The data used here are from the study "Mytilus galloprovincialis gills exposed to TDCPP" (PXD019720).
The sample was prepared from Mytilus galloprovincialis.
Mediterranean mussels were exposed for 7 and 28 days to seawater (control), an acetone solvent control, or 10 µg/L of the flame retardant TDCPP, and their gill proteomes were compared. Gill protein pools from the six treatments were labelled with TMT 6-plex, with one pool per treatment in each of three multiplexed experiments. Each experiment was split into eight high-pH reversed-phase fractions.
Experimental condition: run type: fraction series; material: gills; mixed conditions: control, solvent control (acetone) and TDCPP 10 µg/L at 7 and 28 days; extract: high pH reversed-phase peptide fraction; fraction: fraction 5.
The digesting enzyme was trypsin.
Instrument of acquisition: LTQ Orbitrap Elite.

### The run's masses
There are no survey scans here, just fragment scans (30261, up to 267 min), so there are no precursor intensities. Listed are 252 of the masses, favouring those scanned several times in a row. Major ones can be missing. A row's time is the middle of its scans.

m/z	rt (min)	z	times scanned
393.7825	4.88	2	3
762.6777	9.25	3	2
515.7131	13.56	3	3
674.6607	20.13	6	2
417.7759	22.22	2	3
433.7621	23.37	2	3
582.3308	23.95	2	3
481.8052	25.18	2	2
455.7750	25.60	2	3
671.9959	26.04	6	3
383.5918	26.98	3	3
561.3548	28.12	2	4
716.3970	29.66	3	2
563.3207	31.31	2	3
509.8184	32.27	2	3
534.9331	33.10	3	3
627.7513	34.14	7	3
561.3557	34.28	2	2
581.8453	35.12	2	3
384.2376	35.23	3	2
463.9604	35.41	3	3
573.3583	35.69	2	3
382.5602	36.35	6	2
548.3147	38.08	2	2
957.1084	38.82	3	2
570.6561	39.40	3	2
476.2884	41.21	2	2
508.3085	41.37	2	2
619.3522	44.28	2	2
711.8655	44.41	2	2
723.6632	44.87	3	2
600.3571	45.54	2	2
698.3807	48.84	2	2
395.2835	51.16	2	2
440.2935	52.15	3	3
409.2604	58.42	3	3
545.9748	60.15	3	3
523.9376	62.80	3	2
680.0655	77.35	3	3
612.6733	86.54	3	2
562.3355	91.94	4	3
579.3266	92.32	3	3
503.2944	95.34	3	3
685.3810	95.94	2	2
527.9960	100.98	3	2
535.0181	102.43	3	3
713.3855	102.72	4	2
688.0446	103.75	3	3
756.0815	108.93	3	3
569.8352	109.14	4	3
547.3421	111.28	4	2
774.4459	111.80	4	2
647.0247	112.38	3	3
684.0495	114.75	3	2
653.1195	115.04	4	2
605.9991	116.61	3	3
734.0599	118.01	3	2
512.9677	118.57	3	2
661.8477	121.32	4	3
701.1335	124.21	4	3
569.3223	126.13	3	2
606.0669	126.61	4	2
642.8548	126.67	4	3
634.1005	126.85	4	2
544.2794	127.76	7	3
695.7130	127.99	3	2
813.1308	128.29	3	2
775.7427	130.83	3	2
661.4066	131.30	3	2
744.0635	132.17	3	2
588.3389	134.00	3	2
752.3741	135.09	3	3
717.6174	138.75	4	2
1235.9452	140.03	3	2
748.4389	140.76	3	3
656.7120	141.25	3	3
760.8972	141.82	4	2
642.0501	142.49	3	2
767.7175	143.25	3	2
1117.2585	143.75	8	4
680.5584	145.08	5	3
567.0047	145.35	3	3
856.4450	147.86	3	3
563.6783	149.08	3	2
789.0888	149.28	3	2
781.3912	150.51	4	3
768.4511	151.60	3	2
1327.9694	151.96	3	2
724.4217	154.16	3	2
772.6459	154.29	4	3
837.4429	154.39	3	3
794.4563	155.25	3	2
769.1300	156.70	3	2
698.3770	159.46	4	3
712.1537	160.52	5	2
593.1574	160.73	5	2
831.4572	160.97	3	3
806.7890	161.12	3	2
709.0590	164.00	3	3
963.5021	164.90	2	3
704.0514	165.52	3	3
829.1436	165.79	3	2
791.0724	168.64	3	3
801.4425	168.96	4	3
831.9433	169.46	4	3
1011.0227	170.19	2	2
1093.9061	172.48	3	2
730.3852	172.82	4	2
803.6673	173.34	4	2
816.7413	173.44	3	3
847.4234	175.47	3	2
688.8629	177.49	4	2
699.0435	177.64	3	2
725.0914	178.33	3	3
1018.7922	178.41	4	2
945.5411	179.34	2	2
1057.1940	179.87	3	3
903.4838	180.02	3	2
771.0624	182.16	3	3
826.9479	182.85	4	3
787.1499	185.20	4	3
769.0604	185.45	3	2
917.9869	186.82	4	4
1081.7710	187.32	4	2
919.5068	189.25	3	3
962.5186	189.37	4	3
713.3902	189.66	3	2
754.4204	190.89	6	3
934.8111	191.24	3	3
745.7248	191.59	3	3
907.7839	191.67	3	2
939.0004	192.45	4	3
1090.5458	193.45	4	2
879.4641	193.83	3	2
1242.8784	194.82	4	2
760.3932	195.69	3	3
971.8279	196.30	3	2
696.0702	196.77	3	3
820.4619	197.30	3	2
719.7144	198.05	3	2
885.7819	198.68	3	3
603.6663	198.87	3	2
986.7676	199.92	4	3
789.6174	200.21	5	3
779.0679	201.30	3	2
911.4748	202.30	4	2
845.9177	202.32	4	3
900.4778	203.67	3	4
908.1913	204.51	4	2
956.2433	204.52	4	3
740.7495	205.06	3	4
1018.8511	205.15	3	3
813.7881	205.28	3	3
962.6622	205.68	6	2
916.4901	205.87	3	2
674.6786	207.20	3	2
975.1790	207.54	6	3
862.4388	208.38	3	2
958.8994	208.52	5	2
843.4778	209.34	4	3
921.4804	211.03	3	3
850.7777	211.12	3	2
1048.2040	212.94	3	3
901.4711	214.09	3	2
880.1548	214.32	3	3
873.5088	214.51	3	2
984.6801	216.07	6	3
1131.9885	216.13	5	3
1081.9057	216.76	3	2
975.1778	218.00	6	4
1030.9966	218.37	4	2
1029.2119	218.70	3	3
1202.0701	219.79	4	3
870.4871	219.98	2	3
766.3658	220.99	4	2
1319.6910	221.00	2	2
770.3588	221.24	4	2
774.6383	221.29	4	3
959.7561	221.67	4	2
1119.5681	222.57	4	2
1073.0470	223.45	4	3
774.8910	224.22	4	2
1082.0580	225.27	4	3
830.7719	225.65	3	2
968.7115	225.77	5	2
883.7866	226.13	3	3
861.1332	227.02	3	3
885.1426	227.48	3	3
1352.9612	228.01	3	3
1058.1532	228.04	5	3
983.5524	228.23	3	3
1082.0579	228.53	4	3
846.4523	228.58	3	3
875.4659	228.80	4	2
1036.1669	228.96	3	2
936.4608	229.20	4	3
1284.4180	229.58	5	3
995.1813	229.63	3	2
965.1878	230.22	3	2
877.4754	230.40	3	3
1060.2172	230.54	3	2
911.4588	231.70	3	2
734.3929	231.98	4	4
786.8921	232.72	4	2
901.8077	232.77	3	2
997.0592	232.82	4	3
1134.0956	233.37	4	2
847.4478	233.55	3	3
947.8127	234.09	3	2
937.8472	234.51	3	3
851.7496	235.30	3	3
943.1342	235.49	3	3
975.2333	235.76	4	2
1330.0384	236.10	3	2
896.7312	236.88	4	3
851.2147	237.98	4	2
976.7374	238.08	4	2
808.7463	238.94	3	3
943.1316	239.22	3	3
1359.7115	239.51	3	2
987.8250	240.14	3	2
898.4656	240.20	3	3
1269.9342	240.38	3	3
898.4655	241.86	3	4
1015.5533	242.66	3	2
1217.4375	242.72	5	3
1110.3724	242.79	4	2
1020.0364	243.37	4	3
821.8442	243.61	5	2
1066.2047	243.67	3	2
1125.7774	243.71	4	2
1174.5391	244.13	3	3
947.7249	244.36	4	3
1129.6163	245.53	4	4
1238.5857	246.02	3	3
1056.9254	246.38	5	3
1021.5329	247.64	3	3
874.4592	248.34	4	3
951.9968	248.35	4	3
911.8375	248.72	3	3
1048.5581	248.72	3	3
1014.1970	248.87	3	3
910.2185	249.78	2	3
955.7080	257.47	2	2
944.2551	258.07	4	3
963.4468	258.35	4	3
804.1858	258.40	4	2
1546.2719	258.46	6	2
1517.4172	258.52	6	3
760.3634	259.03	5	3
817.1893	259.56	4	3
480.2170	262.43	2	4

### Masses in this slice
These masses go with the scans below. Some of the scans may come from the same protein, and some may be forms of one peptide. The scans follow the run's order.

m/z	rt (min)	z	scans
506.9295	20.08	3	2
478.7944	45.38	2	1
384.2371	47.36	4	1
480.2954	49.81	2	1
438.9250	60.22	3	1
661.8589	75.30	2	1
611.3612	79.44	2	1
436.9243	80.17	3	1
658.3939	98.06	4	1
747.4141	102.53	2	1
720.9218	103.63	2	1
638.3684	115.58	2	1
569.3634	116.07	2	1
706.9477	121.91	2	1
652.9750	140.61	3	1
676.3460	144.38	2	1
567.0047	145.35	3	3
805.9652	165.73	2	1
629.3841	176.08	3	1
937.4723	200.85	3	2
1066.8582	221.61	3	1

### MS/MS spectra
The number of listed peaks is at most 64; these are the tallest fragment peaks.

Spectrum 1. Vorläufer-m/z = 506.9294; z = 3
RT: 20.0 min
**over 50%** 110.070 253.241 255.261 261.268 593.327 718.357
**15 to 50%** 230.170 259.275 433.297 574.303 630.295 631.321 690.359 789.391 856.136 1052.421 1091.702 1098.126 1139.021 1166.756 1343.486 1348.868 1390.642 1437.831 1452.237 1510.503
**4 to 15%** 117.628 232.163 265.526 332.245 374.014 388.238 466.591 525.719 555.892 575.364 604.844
Annotation: {"y2+": 433.30, "y3+": 593.33, "b3+": 574.30, "b4+": 631.32, "b5+": 718.36, "b6+": 789.39, "a5+": 690.36, "Imm-H": 110.07, "cleaved tag": 230.17}
Call: [TMT6plex]-SQEGSAHC[Carbamidomethyl]GK[TMT6plex]
Reliability: 99%

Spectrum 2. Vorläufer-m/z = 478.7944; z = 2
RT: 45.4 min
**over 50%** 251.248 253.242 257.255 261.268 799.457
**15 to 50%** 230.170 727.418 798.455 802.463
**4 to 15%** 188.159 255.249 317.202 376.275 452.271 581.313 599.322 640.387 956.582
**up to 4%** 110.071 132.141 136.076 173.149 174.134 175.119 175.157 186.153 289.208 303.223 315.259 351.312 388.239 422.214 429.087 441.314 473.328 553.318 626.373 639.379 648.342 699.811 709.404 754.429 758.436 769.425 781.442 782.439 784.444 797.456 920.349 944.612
Annotation: no assignments
Call: none found

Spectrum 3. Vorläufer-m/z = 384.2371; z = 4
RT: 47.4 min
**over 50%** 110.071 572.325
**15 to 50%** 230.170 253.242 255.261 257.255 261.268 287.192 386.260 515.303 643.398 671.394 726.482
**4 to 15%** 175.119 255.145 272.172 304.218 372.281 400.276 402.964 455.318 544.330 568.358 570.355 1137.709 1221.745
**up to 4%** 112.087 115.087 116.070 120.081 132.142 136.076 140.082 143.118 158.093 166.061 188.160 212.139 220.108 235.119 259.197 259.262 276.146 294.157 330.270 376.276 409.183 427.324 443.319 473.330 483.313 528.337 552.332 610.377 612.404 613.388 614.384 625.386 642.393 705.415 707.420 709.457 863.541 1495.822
Annotation: {"y1+": 175.12, "y2+": 272.17, "y4+": 726.48, "y5+": 863.54, "b1+": 287.19, "b2+": 400.28, "b3+": 515.30, "b4+": 572.33, "b5+": 671.39, "y1-NH3+": 158.09, "y2-NH3+": 255.15, "y3-NH3+": 612.40, "y4-NH3+": 709.46, "a1+": 259.20, "a2+": 372.28, "a4+": 544.33, "a5+": 643.40, "internal HP": 235.12, "internal GVH": 294.16, "internal N[Deamidated]GVH": 409.18, "internal PK[TMT6plex]-CO": 427.32, "internal PK[TMT6plex]": 455.32, "Imm-H": 110.07, "Imm-R-NH3": 112.09, "cleaved tag": 230.17}
Call: [TMT6plex]-GIN[Deamidated]GVHPK[TMT6plex]PR
Reliability: 99%

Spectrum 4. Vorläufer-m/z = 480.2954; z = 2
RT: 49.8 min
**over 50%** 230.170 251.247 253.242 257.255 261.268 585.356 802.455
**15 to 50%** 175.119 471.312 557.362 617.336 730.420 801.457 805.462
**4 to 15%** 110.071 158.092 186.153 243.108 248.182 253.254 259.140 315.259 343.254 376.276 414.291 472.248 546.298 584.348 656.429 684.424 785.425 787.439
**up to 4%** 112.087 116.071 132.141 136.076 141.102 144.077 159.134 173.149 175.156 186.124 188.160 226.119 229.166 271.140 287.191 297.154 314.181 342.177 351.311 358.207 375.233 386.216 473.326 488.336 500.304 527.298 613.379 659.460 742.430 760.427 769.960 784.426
Annotation: {"y1+": 175.12, "y3+": 375.23, "y5+": 546.30, "y6+": 617.34, "b1+": 343.25, "b2+": 414.29, "b3+": 471.31, "b4+": 585.36, "b5+": 684.42, "y1-NH3+": 158.09, "y2-NH3+": 259.14, "y3-NH3+": 358.21, "y4-NH3+": 472.25, "a1+": 315.26, "a4+": 557.36, "a5+": 656.43, "internal AGN": 243.11, "internal GNV": 271.14, "internal AGNV": 342.18, "Imm-R-NH3": 112.09, "cleaved tag": 230.17}
Call: [TMT6plex]-LAGNVTR
Reliability: 98%

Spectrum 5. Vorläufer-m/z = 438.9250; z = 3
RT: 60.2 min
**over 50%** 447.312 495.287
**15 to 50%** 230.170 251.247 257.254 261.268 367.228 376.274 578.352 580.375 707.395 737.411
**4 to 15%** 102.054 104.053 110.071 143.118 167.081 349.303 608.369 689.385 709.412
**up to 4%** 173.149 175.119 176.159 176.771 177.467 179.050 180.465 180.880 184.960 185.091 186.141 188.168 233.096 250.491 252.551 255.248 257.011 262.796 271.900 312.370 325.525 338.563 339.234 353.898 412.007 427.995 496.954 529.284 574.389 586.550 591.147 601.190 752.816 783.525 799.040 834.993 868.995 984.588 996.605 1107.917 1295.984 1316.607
Annotation: {"y1+": 376.27, "y2+": 447.31, "y3+": 578.35, "y4+": 707.40, "b1+": 367.23, "b3+": 495.29, "b4+": 608.37, "b5+": 737.41, "y4-H2O+": 689.39, "a1+": 339.23, "a4+": 580.38, "Imm-E": 102.05, "Imm-M": 104.05, "Imm-H": 110.07, "cleaved tag": 230.17}
Call: [TMT6plex]-HAGIEMAK[TMT6plex]
Reliability: 99%

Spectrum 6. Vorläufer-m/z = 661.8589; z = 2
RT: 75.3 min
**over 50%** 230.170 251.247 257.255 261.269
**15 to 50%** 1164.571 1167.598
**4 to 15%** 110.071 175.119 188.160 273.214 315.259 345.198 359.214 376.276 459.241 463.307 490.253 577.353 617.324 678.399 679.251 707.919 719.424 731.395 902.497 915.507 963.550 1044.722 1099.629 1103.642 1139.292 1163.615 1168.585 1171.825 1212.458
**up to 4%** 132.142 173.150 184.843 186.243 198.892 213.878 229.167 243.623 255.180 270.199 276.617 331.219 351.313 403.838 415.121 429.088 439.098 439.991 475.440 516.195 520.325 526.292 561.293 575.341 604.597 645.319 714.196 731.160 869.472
Annotation: {"y1+": 376.28, "y2+": 463.31, "y3+": 520.33, "y4+": 577.35, "y5+": 678.40, "b1+": 345.20, "b2+": 459.24, "b3+": 645.32, "a3+": 617.32, "cleaved tag": 230.17}
Call: [TMT6plex]-DNWTGGSK[TMT6plex]
Reliability: 90%

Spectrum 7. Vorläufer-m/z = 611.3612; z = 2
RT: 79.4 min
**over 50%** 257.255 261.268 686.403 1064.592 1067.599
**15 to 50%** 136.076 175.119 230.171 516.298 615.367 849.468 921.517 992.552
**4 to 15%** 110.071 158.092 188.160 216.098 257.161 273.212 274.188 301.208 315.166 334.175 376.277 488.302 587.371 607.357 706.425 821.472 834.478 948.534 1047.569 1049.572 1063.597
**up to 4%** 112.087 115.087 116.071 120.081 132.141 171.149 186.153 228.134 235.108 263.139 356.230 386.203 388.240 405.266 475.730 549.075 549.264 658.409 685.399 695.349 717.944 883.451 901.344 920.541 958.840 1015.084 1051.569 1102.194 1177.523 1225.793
Annotation: {"y1+": 175.12, "y2+": 274.19, "y5+": 607.36, "y6+": 706.43, "y7+": 834.48, "y8+": 921.52, "b1+": 301.21, "b2+": 388.24, "b3+": 516.30, "b4+": 615.37, "b5+": 686.40, "b6+": 849.47, "b7+": 948.53, "y1-NH3+": 158.09, "y2-NH3+": 257.16, "y3-NH3+": 356.23, "a1+": 273.21, "a3+": 488.30, "a4+": 587.37, "a5+": 658.41, "a6+": 821.47, "a7+": 920.54, "internal SQV": 315.17, "internal VAY": 334.18, "internal SQVA": 386.20, "Imm-R-NH3": 112.09, "Imm-Y": 136.08, "cleaved tag": 230.17}
Call: [TMT6plex]-ASQVAYVVR
Reliability: 99%

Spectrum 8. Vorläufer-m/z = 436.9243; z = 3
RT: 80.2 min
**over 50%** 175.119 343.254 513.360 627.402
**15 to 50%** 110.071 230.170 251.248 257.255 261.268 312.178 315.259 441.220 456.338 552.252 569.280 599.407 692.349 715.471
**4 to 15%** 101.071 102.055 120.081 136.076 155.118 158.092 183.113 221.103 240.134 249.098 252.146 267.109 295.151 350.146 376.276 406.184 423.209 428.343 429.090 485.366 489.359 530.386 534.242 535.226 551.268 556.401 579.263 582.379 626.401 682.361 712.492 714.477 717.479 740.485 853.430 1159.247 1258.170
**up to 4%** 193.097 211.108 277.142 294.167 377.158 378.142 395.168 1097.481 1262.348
Annotation: {"y1+": 175.12, "y2+": 312.18, "y3+": 441.22, "y4+": 569.28, "y5+": 682.36, "y7+": 853.43, "b1+": 343.25, "b2+": 456.34, "b3+": 513.36, "b4+": 627.40, "b5+": 740.49, "y1-NH3+": 158.09, "y2-H2O+": 294.17, "y2-NH3+": 295.15, "y3-H2O+": 423.21, "y4-H2O+": 551.27, "y4-NH3+": 552.25, "a1+": 315.26, "a2+": 428.34, "a3+": 485.37, "a4+": 599.41, "a5+": 712.49, "internal EH-H2O": 249.10, "internal EH": 267.11, "internal QEH-H2O": 377.16, "internal QEH": 395.17, "Imm-Q": 101.07, "Imm-E": 102.06, "Imm-H": 110.07, "cleaved tag": 230.17}
Call: [TMT6plex]-LLGNLQEHR
Reliability: 99%

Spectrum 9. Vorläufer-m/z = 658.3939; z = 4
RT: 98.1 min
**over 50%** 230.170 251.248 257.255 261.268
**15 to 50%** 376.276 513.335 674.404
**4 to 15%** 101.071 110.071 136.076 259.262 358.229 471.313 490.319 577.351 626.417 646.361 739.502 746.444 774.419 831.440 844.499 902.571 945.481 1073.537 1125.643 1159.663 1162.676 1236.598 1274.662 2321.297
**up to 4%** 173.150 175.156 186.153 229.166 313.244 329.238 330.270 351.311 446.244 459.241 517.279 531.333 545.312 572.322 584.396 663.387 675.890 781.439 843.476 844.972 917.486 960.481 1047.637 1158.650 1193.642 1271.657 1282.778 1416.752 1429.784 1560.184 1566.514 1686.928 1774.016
Annotation: {"y1+": 376.28, "y2+": 490.32, "y3+": 577.35, "y4+": 674.40, "b1+": 358.23, "b2+": 471.31, "b3+": 584.40, "b8+": 1429.78, "Imm-Q": 101.07, "cleaved tag": 230.17}
Call: [TMT6plex]-QLIK[TMT6plex]DEEDK[TMT6plex]GIPSNK[TMT6plex]
Reliability: 99%

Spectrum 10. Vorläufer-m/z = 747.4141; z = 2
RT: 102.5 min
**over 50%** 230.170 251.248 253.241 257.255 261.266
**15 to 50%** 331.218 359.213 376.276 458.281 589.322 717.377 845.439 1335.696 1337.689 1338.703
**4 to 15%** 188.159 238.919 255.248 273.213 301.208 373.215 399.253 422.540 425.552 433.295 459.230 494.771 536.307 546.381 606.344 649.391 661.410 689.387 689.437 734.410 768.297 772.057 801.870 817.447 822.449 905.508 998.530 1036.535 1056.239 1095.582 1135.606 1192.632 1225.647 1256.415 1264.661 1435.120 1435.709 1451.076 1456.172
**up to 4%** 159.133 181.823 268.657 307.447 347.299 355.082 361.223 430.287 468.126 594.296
Annotation: {"y1+": 376.28, "y2+": 536.31, "y3+": 649.39, "y5+": 905.51, "b1+": 359.21, "b2+": 458.28, "b3+": 589.32, "b4+": 717.38, "b5+": 845.44, "a1+": 331.22, "a2+": 430.29, "a4+": 689.39, "a5+": 817.45, "cleaved tag": 230.17}
Call: [TMT6plex]-EVMQQLC[Carbamidomethyl]K[TMT6plex]
Reliability: 99%

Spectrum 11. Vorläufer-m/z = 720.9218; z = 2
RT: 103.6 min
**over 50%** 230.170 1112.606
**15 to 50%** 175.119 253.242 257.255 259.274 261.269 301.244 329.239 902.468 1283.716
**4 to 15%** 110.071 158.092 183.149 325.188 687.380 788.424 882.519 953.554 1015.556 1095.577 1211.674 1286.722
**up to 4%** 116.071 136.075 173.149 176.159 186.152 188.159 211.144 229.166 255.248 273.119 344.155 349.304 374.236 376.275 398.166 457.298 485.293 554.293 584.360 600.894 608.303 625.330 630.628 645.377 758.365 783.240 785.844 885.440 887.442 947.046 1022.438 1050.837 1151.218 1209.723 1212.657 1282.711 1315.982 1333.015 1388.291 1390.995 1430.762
Annotation: {"y1+": 175.12, "y7+": 687.38, "y8+": 788.42, "y9+": 902.47, "y10+": 1015.56, "y11+": 1112.61, "b1+": 329.24, "b7+": 882.52, "b8+": 953.55, "y1-NH3+": 158.09, "y2-NH3+": 273.12, "y9-NH3+": 885.44, "y11-NH3+": 1095.58, "a1+": 301.24, "internal PI-CO": 183.15, "internal PI": 211.14, "internal PIN": 325.19, "internal NTGA": 344.16, "internal PINTGA": 554.29, "cleaved tag": 230.17}
Call: [TMT6plex]-VPINTGAAVVDR
Reliability: 99%

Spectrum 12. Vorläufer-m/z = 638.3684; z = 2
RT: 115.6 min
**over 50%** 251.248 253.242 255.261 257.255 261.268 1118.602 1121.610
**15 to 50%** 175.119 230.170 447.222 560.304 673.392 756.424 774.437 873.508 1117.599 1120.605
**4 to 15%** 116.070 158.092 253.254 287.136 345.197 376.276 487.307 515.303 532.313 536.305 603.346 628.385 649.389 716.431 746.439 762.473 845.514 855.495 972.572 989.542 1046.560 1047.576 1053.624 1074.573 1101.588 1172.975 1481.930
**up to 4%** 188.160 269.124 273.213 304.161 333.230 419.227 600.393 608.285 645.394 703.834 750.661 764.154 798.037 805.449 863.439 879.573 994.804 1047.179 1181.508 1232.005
Annotation: {"y1+": 175.12, "y2+": 304.16, "y5+": 603.35, "y6+": 716.43, "y8+": 989.54, "b2+": 447.22, "b3+": 560.30, "b4+": 673.39, "b5+": 774.44, "b6+": 873.51, "b7+": 972.57, "y1-NH3+": 158.09, "y2-NH3+": 287.14, "b5-H2O+": 756.42, "b6-H2O+": 855.50, "a2+": 419.23, "a3+": 532.31, "a4+": 645.39, "a5+": 746.44, "a6+": 845.51, "cleaved tag": 230.17}
Call: [TMT6plex]-GC[Carbamidomethyl]ILTVVER
Reliability: 99%

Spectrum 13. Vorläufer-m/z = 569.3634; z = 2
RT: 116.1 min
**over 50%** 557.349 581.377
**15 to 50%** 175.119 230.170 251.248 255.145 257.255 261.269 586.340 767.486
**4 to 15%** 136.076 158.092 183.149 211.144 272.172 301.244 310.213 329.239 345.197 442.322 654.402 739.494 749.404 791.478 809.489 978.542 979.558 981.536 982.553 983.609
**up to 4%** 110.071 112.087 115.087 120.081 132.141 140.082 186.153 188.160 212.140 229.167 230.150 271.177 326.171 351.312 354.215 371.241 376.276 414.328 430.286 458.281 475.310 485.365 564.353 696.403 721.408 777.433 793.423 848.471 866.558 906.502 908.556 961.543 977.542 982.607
Annotation: {"y1+": 175.12, "y2+": 272.17, "y3+": 371.24, "y5+": 581.38, "y6+": 696.40, "y7+": 809.49, "b1+": 329.24, "b2+": 442.32, "b3+": 557.35, "b4+": 654.40, "b5+": 767.49, "b6+": 866.56, "y1-NH3+": 158.09, "y2-NH3+": 255.15, "y3-NH3+": 354.22, "y5-NH3+": 564.35, "y7-H2O+": 791.48, "a1+": 301.24, "a2+": 414.33, "a5+": 739.49, "internal PI-CO": 183.15, "internal PI": 211.14, "internal PIV": 310.21, "internal IDP": 326.17, "Imm-R-NH3": 112.09, "cleaved tag": 230.17}
Call: [TMT6plex]-VIDPIVPR
Reliability: 99%

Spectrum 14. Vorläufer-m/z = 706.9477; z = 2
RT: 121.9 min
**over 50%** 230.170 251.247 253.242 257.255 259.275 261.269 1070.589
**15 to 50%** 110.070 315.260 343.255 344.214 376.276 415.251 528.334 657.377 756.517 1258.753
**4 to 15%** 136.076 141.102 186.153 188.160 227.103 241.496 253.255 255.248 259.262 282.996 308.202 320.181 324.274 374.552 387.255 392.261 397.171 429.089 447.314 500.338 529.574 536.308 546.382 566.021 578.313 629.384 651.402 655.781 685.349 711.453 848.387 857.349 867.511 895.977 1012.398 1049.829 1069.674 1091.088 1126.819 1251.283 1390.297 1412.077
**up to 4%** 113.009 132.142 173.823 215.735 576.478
Annotation: {"y1+": 376.28, "y2+": 447.31, "y3+": 546.38, "y5+": 756.52, "y8+": 1069.67, "b1+": 344.21, "b2+": 415.25, "b3+": 528.33, "b4+": 657.38, "b6+": 867.51, "a2+": 387.26, "a3+": 500.34, "a4+": 629.38, "cleaved tag": 230.17}
Call: [TMT6plex]-NALEPLVAK[TMT6plex]
Reliability: 99%

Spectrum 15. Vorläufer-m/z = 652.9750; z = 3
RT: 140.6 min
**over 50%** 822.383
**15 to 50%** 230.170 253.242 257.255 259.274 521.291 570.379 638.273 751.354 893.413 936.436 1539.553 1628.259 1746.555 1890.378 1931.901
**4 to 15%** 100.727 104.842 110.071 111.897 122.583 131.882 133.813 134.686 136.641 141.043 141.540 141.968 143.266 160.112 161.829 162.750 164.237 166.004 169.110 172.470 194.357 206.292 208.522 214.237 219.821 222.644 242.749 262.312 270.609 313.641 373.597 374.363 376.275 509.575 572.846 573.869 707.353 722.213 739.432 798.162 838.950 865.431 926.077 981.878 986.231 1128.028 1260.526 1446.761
Annotation: {"y5+": 638.27, "y6+": 751.35, "y8+": 936.44, "b3+": 521.29, "b5+": 707.35, "b6+": 822.38, "b7+": 893.41, "cleaved tag": 230.17}
Call: [TMT6plex]-FGSADDAQNAISMMNR
Reliability: 90%

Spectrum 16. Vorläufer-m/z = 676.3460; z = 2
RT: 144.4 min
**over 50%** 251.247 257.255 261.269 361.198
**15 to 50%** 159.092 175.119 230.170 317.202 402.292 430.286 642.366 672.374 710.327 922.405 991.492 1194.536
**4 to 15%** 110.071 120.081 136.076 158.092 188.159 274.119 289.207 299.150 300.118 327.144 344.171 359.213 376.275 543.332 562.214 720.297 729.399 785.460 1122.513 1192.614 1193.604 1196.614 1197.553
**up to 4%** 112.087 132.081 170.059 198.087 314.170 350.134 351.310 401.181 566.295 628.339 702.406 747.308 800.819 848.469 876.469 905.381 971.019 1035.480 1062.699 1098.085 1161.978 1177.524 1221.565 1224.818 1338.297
Annotation: {"y1+": 175.12, "y2+": 361.20, "y5+": 710.33, "y7+": 922.41, "y8+": 1035.48, "b1+": 317.20, "b2+": 430.29, "b4+": 642.37, "b5+": 729.40, "b6+": 876.47, "b7+": 991.49, "y1-NH3+": 158.09, "y2-NH3+": 344.17, "y7-NH3+": 905.38, "a1+": 289.21, "a2+": 402.29, "a6+": 848.47, "internal PDS": 300.12, "internal DSF": 350.13, "internal PDSFD": 562.21, "Imm-R-NH3": 112.09, "Imm-F": 120.08, "Imm-W": 159.09, "cleaved tag": 230.17}
Call: [TMT6plex]-SLPDSFDWR
Reliability: 99%

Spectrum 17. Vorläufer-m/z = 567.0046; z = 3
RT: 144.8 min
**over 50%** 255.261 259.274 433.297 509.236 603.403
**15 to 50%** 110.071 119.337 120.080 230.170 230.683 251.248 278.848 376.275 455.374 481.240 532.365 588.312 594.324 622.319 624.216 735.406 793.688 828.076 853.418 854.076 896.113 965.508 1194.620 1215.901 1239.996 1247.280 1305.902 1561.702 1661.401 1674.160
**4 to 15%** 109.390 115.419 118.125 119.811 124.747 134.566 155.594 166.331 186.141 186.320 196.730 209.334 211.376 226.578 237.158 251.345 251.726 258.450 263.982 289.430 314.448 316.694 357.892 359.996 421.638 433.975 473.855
Annotation: {"y1+": 376.28, "y2+": 433.30, "y3+": 532.37, "y4+": 603.40, "b4+": 509.24, "b5+": 622.32, "b6+": 735.41, "b8-H2O+": 965.51, "a4+": 481.24, "a5+": 594.32, "Imm-H": 110.07, "Imm-F": 120.08, "cleaved tag": 230.17}
Call: IEEHILFTIAVGK[TMT6plex]
Reliability: 99%

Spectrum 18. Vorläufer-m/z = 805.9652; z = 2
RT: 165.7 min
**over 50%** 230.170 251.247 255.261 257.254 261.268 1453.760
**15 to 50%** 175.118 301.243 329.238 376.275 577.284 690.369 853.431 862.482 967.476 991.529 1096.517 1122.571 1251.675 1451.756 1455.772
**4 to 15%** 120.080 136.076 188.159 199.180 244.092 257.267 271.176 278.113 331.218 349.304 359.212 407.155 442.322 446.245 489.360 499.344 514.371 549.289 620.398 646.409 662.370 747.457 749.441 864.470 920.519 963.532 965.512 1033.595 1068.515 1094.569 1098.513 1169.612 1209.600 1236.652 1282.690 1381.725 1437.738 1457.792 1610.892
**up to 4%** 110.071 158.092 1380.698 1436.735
Annotation: {"y1+": 376.28, "y2+": 489.36, "y3+": 620.40, "y4+": 749.44, "y5+": 864.47, "y6+": 965.51, "y8+": 1169.61, "y9+": 1282.69, "b1+": 329.24, "b2+": 442.32, "b3+": 499.34, "b4+": 646.41, "b5+": 747.46, "b6+": 862.48, "b7+": 991.53, "b8+": 1122.57, "y7-H2O+": 1094.57, "a1+": 301.24, "a7+": 963.53, "Imm-F": 120.08, "cleaved tag": 230.17}
Call: [TMT6plex]-VLGFTDEMIK[TMT6plex]
Reliability: 99%
Probable second peptide in the scan: [TMT6plex]-ESMLYNELLLR, 2+, precursor 805.45. Ions: y1+ 175.12, b2+ 446.25, y4+ 514.37, b3+ 577.28, b4+ 690.37, b5+ 853.43, y7+ 920.52, b6+ 967.48, b7+ 1096.52, b8+ 1209.60, y10+ 1251.68

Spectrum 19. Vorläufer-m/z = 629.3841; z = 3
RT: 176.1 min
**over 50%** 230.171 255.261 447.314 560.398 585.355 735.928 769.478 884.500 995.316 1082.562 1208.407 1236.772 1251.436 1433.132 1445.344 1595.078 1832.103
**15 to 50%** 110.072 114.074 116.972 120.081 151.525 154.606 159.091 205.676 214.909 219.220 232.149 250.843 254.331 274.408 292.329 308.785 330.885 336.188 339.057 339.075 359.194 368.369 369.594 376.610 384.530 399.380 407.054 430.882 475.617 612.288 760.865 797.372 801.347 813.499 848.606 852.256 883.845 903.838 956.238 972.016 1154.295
Annotation: {"y2+": 447.31, "y3+": 560.40, "b3+": 585.36, "b5+": 769.48, "b6+": 884.50, "b8-H2O+": 1082.56, "cleaved tag": 230.17}
Call: [TMT6plex]-IQNIADESLLLAK[TMT6plex]
Reliability: 90%

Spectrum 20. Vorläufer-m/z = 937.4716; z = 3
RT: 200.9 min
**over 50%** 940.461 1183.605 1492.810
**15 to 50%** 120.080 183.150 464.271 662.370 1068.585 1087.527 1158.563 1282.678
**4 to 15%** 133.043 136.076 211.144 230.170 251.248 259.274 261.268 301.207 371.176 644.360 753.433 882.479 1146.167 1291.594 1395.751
Annotation: {"y7+": 753.43, "y8+": 882.48, "y10+": 1068.59, "y11+": 1183.61, "y12+": 1282.68, "y13+": 1395.75, "y14+": 1492.81, "b1+": 301.21, "b2+": 464.27, "b4+": 662.37, "b6+": 940.46, "b7+": 1087.53, "b8+": 1158.56, "b4-H2O+": 644.36, "internal PI-CO": 183.15, "internal PI": 211.14, "internal C[Carbamidomethyl]PI": 371.18, "Imm-F": 120.08, "Imm-C(cam)": 133.04, "Imm-Y": 136.08, "cleaved tag": 230.17}
Call: [TMT6plex]-AYPTYDFAC[Carbamidomethyl]PIVDSVEGVTHALR
Reliability: 99%

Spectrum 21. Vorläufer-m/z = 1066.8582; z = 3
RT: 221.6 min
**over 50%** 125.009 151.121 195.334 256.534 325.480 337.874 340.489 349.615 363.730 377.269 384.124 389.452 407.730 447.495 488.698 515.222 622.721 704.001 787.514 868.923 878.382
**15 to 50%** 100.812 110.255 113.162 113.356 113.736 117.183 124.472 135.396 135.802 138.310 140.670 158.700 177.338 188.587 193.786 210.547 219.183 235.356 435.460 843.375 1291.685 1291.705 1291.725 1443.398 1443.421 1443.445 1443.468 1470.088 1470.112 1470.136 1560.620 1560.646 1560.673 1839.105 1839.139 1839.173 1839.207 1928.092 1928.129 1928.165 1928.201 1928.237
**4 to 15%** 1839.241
Annotation: no assignments
Call: none found

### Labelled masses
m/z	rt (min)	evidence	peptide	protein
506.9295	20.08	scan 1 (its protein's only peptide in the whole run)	[TMT6plex]-SQEGSAHC[Carbamidomethyl]GK[TMT6plex]	C2H2-type domain-containing protein (A0A8B6FRE1) (rests on one peptide)
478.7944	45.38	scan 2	unassigned	-
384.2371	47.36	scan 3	[TMT6plex]-GIN[Deamidated]GVHPK[TMT6plex]PR	Large ribosomal subunit protein uL30 (A0A8B6E6I0)
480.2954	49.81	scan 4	[TMT6plex]-LAGNVTR	RRM domain-containing protein (A0A8B6H7K9)
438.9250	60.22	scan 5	[TMT6plex]-HAGIEMAK[TMT6plex]	Uncharacterized protein (A0A8B6CU91)
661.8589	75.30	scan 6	[TMT6plex]-DNWTGGSK[TMT6plex]	Eukaryotic translation initiation factor 3 subunit C (A0A8B6D4L3)
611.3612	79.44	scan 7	[TMT6plex]-ASQVAYVVR	a variant or close relative of Uncharacterized protein (A0A8B6G3W0)
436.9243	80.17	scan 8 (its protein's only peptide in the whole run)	[TMT6plex]-LLGNLQEHR	Hemicentin (A0A8B6H3R2) (rests on one peptide)
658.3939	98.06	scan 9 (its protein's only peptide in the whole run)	[TMT6plex]-QLIK[TMT6plex]DEEDK[TMT6plex]GIPSNK[TMT6plex]	palmitoyl-protein hydrolase (A0A8B6FV51) (rests on one peptide)
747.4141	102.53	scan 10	[TMT6plex]-EVMQQLC[Carbamidomethyl]K[TMT6plex]	Eukaryotic translation initiation factor 3 subunit C (A0A8B6D4L3)
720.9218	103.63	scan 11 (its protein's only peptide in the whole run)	[TMT6plex]-VPINTGAAVVDR	Peptidase metallopeptidase domain-containing protein (A0A8B6D8S4) (rests on one peptide)
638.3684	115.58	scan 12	[TMT6plex]-GC[Carbamidomethyl]ILTVVER	Eukaryotic translation initiation factor 3 subunit C (A0A8B6D4L3)
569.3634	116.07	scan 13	[TMT6plex]-VIDPIVPR	glutamate--tRNA ligase (A0A8B6CIW3)
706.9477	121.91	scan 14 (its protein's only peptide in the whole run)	[TMT6plex]-NALEPLVAK[TMT6plex]	Delta-aminolevulinic acid dehydratase (A0A8B6CCB2) (rests on one peptide)
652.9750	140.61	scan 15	[TMT6plex]-FGSADDAQNAISMMNR	RRM domain-containing protein (A0A8B6H7K9)
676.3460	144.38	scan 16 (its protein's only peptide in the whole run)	[TMT6plex]-SLPDSFDWR	Dipeptidyl peptidase 1 (A0A8B6HD04) (rests on one peptide)
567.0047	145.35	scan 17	IEEHILFTIAVGK[TMT6plex]	Uncharacterized protein (A0A8B6CU91)
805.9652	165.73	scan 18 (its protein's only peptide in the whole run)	[TMT6plex]-VLGFTDEMIK[TMT6plex]	Lipocalin/cytosolic fatty-acid binding domain-containing protein (A0A8B6DQX4) (rests on one peptide)
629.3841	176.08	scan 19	[TMT6plex]-IQNIADESLLLAK[TMT6plex]	Uncharacterized protein (A0A8B6G3W0)
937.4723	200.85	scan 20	[TMT6plex]-AYPTYDFAC[Carbamidomethyl]PIVDSVEGVTHALR	glutamate--tRNA ligase (A0A8B6CIW3)
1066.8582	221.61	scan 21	unassigned	-

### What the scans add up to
- Scans 4 and 15: 2 peptides of RRM domain-containing protein (MGAL_10B088761, A0A8B6H7K9). These scans cover residues 221-227 and 550-565 of its 624 residues.
- Scans 5 and 17: 2 peptides of Uncharacterized protein (MGAL_10B083169, A0A8B6CU91). These scans cover residues 76-83 and 131-143 of its 242 residues.
- Scans 6, 10 and 12: 3 peptides of Eukaryotic translation initiation factor 3 subunit C (MGAL_10B020145, A0A8B6D4L3). These scans cover residues 415-423, 503-510 and 866-873 of its 907 residues.
- Scans 7 and 19: 2 peptides of Uncharacterized protein (MGAL_10B076708, A0A8B6G3W0) or of its close relatives.
- Scans 13 and 20: 2 peptides of glutamate--tRNA ligase (MGAL_10B036714, A0A8B6CIW3). These scans cover residues 364-386 and 490-497 of its 975 residues.